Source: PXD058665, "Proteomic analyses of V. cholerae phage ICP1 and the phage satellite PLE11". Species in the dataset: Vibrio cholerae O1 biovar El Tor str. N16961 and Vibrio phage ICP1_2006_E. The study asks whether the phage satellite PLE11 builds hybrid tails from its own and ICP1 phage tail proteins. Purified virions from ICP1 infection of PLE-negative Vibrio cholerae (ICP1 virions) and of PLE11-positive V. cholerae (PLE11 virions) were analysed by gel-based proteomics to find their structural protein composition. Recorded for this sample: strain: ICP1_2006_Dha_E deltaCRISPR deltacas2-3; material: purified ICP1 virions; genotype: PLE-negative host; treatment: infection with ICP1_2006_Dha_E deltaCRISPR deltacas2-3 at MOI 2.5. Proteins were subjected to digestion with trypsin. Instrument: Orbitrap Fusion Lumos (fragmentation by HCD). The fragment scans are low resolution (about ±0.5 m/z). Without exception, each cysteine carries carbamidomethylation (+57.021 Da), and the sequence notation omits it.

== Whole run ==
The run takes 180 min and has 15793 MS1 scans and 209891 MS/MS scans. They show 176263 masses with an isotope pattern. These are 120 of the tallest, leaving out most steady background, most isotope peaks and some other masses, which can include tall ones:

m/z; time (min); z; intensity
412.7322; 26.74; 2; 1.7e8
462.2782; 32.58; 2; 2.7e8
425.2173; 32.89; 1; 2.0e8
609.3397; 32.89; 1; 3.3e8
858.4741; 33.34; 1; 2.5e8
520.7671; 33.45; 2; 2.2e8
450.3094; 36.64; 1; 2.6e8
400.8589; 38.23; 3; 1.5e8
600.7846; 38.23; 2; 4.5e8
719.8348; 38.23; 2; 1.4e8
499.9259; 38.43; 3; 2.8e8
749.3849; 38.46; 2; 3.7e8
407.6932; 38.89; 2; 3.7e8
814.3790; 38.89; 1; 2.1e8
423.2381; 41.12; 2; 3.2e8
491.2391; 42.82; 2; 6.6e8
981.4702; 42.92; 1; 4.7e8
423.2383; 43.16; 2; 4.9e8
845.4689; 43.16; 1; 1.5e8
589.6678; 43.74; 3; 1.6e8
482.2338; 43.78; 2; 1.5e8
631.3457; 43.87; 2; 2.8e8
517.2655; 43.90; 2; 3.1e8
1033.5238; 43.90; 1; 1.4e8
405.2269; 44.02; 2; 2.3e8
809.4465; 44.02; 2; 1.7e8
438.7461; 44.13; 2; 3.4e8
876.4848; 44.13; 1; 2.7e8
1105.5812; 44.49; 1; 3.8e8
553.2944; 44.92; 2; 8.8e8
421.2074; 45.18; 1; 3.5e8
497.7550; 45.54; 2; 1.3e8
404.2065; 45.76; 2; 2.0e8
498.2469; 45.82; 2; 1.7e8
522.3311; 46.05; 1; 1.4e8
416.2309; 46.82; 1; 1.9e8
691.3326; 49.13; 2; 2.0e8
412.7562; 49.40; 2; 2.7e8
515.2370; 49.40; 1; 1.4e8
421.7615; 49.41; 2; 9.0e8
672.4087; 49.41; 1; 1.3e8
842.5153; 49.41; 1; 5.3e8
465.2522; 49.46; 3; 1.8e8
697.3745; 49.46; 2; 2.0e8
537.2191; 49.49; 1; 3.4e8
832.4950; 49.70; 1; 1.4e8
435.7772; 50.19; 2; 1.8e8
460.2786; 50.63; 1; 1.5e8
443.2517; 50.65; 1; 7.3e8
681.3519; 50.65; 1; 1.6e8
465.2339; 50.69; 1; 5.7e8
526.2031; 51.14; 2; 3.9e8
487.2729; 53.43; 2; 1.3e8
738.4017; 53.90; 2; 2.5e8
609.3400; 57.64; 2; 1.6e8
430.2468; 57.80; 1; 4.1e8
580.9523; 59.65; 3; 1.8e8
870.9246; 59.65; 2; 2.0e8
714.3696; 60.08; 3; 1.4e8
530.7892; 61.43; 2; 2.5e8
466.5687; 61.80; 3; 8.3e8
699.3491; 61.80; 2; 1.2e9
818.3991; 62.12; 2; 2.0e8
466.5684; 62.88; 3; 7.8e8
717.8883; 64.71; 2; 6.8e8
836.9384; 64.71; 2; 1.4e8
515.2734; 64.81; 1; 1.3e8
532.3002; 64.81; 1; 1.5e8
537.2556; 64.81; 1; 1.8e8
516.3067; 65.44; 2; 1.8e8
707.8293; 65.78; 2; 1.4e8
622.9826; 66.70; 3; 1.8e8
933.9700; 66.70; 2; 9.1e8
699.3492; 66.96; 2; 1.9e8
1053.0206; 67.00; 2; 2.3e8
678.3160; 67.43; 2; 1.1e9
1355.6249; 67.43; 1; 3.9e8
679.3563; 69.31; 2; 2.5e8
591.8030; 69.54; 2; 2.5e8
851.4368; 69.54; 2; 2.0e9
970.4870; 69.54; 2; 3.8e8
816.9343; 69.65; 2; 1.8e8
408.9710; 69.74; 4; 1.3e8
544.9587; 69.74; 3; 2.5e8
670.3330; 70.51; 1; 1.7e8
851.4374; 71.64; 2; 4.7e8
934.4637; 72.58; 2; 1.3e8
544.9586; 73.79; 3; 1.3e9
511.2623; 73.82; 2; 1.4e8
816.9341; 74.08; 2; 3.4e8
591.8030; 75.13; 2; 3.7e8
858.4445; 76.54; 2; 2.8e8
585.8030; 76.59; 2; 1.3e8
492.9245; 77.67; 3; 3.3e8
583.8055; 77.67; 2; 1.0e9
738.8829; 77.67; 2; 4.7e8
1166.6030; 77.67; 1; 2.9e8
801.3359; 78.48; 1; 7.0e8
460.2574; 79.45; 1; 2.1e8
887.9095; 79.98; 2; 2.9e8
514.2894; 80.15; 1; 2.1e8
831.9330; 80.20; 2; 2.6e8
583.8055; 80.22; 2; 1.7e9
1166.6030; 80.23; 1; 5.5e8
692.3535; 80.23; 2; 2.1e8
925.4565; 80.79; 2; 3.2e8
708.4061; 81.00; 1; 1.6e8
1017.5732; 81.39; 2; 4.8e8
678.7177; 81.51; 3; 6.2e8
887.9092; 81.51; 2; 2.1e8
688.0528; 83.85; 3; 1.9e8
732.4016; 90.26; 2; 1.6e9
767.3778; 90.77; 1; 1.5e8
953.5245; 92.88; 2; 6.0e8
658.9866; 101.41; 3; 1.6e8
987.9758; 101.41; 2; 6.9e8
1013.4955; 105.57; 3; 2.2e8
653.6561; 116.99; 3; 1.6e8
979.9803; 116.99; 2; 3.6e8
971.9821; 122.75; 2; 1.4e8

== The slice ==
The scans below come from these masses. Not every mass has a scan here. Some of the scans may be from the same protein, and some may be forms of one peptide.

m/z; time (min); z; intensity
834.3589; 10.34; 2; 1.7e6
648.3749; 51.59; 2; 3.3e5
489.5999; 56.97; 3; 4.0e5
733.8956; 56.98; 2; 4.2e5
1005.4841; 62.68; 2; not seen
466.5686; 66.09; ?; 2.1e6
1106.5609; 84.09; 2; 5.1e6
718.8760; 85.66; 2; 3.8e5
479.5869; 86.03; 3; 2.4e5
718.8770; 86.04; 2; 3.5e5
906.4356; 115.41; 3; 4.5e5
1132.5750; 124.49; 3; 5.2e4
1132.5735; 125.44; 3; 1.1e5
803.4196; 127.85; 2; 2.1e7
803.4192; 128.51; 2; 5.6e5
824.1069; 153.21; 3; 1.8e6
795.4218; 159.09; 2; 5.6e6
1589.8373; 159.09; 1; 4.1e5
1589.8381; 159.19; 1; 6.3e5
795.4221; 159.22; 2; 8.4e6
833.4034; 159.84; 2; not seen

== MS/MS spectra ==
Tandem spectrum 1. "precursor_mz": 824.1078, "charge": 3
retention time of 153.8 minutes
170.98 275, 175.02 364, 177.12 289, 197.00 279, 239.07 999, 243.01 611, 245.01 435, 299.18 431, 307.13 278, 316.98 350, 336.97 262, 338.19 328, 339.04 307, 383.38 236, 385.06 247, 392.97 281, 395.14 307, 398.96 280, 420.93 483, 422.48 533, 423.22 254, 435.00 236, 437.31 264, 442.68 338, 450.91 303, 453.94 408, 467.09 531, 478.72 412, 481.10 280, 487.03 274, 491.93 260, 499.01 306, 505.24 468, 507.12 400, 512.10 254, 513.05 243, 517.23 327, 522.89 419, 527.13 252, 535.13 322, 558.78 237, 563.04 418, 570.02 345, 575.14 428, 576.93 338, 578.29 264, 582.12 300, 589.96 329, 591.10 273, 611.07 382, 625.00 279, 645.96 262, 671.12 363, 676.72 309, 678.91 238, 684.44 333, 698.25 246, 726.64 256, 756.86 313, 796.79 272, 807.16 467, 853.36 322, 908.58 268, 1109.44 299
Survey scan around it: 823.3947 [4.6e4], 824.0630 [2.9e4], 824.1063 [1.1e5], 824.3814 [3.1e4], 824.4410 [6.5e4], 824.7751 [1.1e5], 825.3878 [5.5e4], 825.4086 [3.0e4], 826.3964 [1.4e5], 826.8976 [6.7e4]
Annotated peaks: nothing assigned
Rank 1: unassigned

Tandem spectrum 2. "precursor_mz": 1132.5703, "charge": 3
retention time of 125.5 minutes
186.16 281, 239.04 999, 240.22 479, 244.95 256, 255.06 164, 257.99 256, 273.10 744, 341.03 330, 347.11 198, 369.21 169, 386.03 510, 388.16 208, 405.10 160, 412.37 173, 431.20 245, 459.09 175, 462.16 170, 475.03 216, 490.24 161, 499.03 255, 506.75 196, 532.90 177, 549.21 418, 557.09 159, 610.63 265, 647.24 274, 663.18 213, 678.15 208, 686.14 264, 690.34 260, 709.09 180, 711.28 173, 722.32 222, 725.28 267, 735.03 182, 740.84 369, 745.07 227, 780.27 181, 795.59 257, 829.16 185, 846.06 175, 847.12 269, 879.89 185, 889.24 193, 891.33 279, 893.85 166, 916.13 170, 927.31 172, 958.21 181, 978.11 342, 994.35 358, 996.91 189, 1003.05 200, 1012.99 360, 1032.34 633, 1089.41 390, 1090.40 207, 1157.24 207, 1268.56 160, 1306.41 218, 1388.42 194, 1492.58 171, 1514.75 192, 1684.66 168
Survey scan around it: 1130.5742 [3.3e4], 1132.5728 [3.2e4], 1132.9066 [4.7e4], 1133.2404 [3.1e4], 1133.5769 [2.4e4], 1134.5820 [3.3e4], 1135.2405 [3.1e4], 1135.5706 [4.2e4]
Annotated peaks:
244.95 → a(3)+
255.06 → b(3)-H2O+
257.99 → y(2)-H2O+
273.10 → b(3)+
386.03 → b(4)+
462.16 → y(3)+
499.03 → b(5)+
549.21 → y(4)+
678.15 → y(5)+
735.03 → y(6)+
891.33 → y(8)+
978.11 → y(9)+
1089.41 → b(22)++
1306.41 → y(12)+
Rank 1: SGQIIFNDPLGSTGSFVALNASLQSGVGESWEK
Match probability: 90%

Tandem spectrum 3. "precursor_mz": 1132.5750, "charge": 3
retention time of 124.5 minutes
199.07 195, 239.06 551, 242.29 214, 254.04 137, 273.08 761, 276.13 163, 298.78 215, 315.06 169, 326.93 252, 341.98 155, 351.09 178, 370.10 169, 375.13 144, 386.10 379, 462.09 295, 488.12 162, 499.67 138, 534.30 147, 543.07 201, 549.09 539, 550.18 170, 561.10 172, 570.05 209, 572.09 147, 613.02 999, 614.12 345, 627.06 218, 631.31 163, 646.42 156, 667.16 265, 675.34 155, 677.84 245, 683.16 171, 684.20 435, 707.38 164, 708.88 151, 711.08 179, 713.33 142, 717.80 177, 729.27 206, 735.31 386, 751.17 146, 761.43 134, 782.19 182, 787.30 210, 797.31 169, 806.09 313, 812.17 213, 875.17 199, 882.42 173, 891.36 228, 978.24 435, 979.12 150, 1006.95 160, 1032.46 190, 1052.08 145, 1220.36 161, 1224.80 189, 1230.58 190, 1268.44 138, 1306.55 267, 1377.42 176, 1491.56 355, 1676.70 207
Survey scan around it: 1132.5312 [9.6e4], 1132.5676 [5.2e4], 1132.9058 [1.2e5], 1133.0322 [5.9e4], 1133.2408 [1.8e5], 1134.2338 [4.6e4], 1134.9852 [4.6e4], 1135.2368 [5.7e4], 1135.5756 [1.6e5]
The same precursor as scan 2. Shared peaks include that scan's b(3)+, b(4)+, y(3)+, y(4)+, y(6)+, y(8)+, y(9)+ and y(12)+.
Annotated peaks:
273.08 → b(3)+
276.13 → y(2)+
386.10 → b(4)+
462.09 → y(3)+
549.09 → y(4)+
550.18 → y(4)+ M+1
646.42 → b(6)+
735.31 → y(6)+
875.17 → b(8)+
891.36 → y(8)+
978.24 → y(9)+
979.12 → y(9)+ M+1
1306.55 → y(12)+
1377.42 → y(13)+
1491.56 → y(14)+
Rank 1: SGQIIFNDPLGSTGSFVALNASLQSGVGESWEK
Match probability: 90%

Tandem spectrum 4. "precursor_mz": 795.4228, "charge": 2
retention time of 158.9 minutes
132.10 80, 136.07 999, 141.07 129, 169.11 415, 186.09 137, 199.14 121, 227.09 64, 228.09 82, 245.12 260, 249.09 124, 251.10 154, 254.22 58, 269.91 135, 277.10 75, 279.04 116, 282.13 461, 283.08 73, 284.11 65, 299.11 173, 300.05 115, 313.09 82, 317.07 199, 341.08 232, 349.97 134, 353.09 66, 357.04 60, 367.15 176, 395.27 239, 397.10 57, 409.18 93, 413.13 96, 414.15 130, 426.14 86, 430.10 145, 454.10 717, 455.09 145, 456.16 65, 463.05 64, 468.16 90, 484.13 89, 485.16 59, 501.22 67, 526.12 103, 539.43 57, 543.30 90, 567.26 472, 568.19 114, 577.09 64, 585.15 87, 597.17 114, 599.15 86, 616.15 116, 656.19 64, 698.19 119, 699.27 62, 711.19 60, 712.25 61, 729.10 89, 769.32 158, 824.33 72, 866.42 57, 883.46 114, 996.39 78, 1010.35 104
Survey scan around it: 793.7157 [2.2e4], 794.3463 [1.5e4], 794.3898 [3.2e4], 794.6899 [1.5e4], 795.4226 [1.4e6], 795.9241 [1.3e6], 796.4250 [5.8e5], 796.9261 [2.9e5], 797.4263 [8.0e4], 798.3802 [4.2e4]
Annotated peaks:
132.10 → y(1)+
136.07 → imm. Y
227.09 → y(2)-H2O+
245.12 → y(2)+
269.91 → b(3)+
313.09 → a(4)+
341.08 → b(4)+
426.14 → a(5)+
454.10 → b(5)+
455.09 → b(5)+ M+1
567.26 → b(6)+
568.19 → b(6)+ M+1
698.19 → b(7)+
699.27 → b(7)+ M+1
769.32 → b(8)+
866.42 → b(9)-NH3+
883.46 → b(9)+
996.39 → b(10)+
Rank 1: GDPALIMANLADYLI
Match probability: 99%

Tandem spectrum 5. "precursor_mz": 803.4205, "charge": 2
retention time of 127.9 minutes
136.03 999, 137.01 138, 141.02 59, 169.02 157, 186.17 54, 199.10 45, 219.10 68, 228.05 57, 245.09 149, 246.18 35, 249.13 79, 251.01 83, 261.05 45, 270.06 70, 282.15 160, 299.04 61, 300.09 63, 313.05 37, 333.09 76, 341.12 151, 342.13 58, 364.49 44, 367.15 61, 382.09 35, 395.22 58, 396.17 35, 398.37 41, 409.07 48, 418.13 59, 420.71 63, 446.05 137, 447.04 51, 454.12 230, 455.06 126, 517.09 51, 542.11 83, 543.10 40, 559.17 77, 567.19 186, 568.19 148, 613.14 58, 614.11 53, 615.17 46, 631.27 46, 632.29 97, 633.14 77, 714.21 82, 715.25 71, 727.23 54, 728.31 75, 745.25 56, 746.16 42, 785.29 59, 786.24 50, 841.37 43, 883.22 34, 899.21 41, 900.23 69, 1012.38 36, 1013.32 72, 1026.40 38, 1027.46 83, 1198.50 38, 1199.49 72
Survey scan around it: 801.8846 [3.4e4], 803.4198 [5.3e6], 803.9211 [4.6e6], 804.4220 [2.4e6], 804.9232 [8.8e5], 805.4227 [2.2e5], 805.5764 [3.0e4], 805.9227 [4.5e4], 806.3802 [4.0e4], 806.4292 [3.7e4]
Compared with scan 4, this peptide measures about 16.00 Da heavier. Shared peaks include scan 4's b(3)+, b(4)+, b(5)+, b(6)+ and y(2)+. Moved by the same mass: scan 4's b(7)+ to 714.21, b(8)+ to 785.29, b(9)+ to 899.21, b(10)+ to 1012.38.
Annotated peaks:
136.03 → imm. Y
245.09 → y(2)+
270.06 → b(3)+
313.05 → a(4)+
341.12 → b(4)+
454.12 → b(5)+
567.19 → b(6)+
714.21 → b(7)+
785.29 → b(8)+
899.21 → b(9)+
1012.38 → b(10)+
1198.50 → b(12)+
Rank 1: GDPALIM(ox)ANLADYLI
Match probability: 99%

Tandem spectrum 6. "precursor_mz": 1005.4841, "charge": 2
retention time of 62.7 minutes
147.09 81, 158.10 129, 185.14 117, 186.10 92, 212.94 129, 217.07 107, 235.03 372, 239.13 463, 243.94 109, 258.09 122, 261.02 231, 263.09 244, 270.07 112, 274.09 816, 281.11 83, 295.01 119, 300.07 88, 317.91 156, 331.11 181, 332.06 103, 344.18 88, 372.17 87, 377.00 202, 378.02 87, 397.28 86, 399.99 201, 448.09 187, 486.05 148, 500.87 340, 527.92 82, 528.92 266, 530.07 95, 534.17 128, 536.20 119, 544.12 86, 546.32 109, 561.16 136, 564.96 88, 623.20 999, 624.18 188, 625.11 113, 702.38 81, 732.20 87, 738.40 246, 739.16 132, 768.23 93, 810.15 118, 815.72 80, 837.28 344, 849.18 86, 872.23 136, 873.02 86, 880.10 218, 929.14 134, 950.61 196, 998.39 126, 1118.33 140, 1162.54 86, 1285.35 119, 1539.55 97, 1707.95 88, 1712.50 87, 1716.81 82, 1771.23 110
Annotated peaks: nothing assigned
Rank 1: no confident match

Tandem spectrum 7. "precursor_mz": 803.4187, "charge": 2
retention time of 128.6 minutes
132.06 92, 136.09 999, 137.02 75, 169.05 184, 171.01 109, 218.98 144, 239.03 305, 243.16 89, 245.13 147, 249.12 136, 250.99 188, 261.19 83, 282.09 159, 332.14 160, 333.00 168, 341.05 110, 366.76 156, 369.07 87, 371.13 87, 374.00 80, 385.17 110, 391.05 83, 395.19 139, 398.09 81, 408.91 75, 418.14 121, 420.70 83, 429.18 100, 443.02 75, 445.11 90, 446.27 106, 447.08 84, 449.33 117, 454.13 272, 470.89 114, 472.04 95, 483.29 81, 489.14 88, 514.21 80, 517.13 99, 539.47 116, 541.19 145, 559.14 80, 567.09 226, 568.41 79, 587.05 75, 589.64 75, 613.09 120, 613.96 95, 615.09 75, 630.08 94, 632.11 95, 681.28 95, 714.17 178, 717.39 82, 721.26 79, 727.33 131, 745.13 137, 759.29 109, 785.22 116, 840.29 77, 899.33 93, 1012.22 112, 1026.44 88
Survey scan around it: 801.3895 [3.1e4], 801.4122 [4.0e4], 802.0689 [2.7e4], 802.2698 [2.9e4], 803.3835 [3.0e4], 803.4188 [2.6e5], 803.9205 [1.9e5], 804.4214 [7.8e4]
Same precursor as scan 5. Recurring here: that scan's b(4)+, b(5)+, b(6)+, b(7)+, b(8)+, b(9)+, b(10)+ and y(2)+.
Annotated peaks:
132.06 → y(1)+
136.09 → imm. Y
245.13 → y(2)+
341.05 → b(4)+
454.13 → b(5)+
567.09 → b(6)+
714.17 → b(7)+
785.22 → b(8)+
899.33 → b(9)+
1012.22 → b(10)+
Rank 1: GDPALIM(ox)ANLADYLI
Match probability: 99%

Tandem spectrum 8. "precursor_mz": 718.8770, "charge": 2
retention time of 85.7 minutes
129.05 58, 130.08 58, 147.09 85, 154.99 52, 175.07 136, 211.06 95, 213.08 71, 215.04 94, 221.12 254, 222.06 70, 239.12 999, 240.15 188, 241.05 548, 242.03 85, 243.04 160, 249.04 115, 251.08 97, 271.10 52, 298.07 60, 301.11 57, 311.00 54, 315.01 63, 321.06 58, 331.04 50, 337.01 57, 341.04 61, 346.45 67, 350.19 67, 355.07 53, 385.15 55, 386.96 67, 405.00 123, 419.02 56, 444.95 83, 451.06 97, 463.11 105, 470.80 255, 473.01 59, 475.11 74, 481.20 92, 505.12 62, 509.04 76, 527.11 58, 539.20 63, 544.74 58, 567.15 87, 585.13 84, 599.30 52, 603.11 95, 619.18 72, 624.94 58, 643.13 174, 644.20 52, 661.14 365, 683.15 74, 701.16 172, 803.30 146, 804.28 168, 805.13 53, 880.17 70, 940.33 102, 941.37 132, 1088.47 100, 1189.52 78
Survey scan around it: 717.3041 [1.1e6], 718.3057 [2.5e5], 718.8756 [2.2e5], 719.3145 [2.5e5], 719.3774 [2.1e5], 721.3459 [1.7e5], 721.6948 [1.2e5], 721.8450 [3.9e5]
Annotated peaks:
175.07 → y(1)+
221.12 → a(2)+
249.04 → b(2)+
271.10 → y(2)-NH3+
350.19 → b(3)+
470.80 → y(7)++
643.13 → y(5)+
644.20 → y(5)+ M+1
803.30 → y(6)+
940.33 → y(7)+
Rank 1: TFTFHCELLLR
Match probability: 90%

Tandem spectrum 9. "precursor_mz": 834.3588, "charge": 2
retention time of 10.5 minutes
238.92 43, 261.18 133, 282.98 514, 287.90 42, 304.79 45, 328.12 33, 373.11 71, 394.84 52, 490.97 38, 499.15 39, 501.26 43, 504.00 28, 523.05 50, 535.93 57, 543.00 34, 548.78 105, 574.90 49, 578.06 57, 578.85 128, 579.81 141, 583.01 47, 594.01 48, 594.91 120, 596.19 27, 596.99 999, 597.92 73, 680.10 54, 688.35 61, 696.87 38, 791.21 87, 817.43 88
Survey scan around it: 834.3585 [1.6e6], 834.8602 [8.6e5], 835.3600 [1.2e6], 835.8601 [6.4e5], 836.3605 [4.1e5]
Annotated peaks: nothing assigned
Rank 1: unknown

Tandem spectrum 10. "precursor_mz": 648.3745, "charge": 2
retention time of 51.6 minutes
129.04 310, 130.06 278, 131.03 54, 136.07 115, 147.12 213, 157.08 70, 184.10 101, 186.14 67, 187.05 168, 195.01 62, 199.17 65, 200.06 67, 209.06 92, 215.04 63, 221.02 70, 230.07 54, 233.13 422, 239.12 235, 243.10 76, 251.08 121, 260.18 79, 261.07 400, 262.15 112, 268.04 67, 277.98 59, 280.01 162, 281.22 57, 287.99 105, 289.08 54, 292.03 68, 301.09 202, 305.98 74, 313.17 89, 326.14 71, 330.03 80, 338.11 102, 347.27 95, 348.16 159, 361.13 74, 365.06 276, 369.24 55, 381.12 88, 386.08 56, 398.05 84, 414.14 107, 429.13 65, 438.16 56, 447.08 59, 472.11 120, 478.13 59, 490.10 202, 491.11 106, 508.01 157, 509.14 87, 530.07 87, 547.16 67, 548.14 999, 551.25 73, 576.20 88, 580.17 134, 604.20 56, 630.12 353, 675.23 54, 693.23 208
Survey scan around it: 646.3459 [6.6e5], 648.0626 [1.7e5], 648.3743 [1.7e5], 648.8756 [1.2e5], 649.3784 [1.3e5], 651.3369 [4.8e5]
Annotated peaks:
129.04 → y(1)-H2O+
147.12 → y(1)+
243.10 → y(2)-NH3+
260.18 → y(2)+
280.01 → b(3)+
347.27 → b(7)++
361.13 → y(3)+
381.12 → b(4)+
490.10 → y(4)+
509.14 → b(5)+
580.17 → b(6)+
675.23 → b(7)-H2O+
693.23 → b(7)+
Rank 1: AAHTQALIETIK
Match probability: 99%

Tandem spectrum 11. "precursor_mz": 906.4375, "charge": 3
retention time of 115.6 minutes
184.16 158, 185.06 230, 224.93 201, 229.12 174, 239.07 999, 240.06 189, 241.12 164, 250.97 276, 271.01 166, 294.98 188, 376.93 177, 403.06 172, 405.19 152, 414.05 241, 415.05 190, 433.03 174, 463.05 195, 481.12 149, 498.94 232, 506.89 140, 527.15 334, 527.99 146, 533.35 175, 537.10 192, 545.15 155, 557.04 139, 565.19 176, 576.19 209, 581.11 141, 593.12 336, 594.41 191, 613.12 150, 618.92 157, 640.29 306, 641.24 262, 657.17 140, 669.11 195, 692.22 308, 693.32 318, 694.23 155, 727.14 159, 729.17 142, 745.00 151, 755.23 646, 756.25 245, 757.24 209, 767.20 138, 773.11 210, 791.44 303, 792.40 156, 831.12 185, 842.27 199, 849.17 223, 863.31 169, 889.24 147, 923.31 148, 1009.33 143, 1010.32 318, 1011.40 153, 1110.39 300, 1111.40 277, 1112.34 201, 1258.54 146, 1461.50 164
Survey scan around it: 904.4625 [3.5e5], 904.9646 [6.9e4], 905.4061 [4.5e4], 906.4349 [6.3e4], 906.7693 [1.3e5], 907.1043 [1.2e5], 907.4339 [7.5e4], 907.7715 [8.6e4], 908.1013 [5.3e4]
Annotated peaks: nothing assigned
Rank 1: unassigned

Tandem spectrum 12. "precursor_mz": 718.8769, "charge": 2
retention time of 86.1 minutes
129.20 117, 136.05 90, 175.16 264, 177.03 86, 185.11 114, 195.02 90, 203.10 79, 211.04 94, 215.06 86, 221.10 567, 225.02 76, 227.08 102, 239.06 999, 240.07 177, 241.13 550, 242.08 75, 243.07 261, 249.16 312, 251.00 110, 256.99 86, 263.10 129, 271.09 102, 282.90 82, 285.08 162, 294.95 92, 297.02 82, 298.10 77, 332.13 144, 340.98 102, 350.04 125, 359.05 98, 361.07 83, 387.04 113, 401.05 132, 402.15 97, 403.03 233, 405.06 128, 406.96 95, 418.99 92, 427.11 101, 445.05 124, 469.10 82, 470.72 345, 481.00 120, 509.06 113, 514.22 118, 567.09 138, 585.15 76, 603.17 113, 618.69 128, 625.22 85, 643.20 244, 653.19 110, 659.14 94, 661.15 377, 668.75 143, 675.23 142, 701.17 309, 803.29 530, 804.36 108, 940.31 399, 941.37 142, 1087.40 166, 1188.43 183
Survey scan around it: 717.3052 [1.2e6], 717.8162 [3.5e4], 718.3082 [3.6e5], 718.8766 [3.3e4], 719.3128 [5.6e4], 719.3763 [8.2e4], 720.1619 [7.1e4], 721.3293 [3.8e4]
The same precursor as scan 8 and at about the same time. Recurring here: that scan's b(2)+, b(3)+, y(5)+, y(6)+, y(7)+ and y(7)++.
Annotated peaks:
221.10 → a(2)+
249.16 → b(2)+
350.04 → b(3)+
401.05 → y(3)+
469.10 → a(4)+
470.72 → y(7)++
514.22 → y(4)+
625.22 → y(5)-H2O+
643.20 → y(5)+
803.29 → y(6)+
804.36 → y(6)+ M+1
940.31 → y(7)+
941.37 → y(7)+ M+1
1087.40 → y(8)+
1188.43 → y(9)+
Rank 1: TFTFHCELLLR
Match probability: 99%

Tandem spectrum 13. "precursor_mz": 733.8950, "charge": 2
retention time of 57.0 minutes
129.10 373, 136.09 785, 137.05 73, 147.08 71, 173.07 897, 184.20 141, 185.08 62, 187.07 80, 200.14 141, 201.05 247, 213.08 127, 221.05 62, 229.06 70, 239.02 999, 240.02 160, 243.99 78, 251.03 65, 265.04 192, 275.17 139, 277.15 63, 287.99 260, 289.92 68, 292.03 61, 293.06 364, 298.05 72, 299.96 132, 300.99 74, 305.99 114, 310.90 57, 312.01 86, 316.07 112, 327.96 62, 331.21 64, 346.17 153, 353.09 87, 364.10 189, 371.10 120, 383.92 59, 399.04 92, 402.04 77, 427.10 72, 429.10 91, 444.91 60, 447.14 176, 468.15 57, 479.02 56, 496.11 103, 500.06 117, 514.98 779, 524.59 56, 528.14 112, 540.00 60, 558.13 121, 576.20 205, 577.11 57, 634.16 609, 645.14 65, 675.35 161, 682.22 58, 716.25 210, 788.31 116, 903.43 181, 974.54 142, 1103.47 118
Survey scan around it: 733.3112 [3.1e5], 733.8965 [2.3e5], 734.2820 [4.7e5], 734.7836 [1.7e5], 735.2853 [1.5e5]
Annotated peaks:
129.10 → y(1)-H2O+
136.09 → imm. Y
147.08 → y(1)+
173.07 → a(2)+
201.05 → b(2)+
275.17 → y(2)+
346.17 → y(3)+
364.10 → b(3)+
447.14 → y(4)+
576.20 → y(5)+
577.11 → y(5)+ M+1
634.16 → y(11)++
675.35 → y(6)+
788.31 → y(7)+
903.43 → y(8)+
974.54 → y(9)+
1103.47 → y(10)+ or b(10)-H2O+
Rank 1: SLYEADLVETAKK
Match probability: 99%

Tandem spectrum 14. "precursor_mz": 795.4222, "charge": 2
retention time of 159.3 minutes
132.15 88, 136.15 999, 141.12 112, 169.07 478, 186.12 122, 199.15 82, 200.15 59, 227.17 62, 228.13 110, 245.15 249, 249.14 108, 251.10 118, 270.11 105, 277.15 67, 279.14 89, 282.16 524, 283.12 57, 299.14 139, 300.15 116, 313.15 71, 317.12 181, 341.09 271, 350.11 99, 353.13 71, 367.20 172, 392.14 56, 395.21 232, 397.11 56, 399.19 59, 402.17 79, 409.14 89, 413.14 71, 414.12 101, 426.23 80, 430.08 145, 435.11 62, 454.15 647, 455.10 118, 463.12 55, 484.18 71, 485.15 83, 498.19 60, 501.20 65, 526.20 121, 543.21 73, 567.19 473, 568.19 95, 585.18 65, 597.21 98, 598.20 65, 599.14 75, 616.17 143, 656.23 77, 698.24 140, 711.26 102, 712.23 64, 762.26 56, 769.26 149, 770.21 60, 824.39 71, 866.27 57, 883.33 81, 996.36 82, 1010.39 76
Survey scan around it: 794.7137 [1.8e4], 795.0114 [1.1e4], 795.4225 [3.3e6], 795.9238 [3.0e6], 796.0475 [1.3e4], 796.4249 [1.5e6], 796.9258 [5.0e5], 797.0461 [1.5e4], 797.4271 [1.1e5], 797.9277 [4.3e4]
The same precursor as scan 4 and at about the same time. Recurring here: that scan's b(5)+, b(6)+, b(7)+, b(8)+, b(9)+, b(10)+, y(1)+ and y(2)+.
Annotated peaks:
132.15 → y(1)+
136.15 → imm. Y
227.17 → y(2)-H2O+
228.13 → y(2)-NH3+
245.15 → y(2)+
270.11 → b(3)+
313.15 → a(4)+
341.09 → b(4)+
426.23 → a(5)+
454.15 → b(5)+
455.10 → b(5)+ M+1
567.19 → b(6)+
568.19 → b(6)+ M+1
698.24 → b(7)+
769.26 → b(8)+
770.21 → b(8)+ M+1
866.27 → b(9)-NH3+
883.33 → b(9)+
996.36 → b(10)+
Rank 1: GDPALIMANLADYLI
Match probability: 99%

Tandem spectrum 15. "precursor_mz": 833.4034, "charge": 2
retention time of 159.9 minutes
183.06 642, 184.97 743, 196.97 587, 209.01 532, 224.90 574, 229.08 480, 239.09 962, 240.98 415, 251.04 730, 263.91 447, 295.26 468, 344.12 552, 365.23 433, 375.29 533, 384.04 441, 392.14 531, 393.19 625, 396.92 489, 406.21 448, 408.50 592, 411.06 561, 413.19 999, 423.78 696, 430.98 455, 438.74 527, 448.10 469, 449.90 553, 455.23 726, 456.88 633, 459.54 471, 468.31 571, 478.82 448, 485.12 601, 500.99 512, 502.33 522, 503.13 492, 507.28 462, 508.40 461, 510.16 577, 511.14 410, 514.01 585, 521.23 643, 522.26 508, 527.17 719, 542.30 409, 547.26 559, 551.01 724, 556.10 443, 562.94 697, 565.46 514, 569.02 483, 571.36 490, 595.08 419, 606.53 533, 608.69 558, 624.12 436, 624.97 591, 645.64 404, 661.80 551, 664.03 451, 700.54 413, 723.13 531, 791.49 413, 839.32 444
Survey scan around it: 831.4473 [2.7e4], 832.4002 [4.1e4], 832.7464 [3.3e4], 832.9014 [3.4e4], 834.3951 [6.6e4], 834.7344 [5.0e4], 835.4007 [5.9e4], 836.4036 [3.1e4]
Annotated peaks: nothing assigned
Rank 1: unassigned

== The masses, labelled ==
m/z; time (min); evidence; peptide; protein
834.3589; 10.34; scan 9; unknown; -
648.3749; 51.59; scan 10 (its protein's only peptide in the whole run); AAHTQALIETIK; VC_A0894 (rests on one peptide)
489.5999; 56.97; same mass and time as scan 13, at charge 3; SLYEADLVETAKK; pgk
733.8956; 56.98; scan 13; SLYEADLVETAKK; pgk
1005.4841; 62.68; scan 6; unknown; -
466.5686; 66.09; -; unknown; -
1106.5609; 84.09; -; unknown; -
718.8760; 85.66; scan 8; TFTFHCELLLR; ORF83
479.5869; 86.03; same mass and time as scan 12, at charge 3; TFTFHCELLLR; ORF83
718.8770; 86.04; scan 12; TFTFHCELLLR; ORF83
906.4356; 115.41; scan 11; unknown; -
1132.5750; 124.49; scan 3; SGQIIFNDPLGSTGSFVALNASLQSGVGESWEK; ORF83
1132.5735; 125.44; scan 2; SGQIIFNDPLGSTGSFVALNASLQSGVGESWEK; ORF83
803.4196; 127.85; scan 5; GDPALIM(ox)ANLADYLI; ORF83
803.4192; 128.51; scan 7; GDPALIM(ox)ANLADYLI; ORF83
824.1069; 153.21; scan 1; unknown; -
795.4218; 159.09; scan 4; GDPALIMANLADYLI; ORF83
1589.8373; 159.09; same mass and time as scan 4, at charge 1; GDPALIMANLADYLI; ORF83
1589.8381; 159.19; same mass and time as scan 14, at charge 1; GDPALIMANLADYLI; ORF83
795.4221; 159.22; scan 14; GDPALIMANLADYLI; ORF83
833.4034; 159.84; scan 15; unknown; -

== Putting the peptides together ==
- Scans 2, 3, 4, 5, 7, 8, 12 and 14: 3 peptides of Uncharacterized protein ORF83 (ORF83, F1D1A5, Vibrio phage ICP1). These scans cover residues 90-122 and 128-153 of its 153 residues.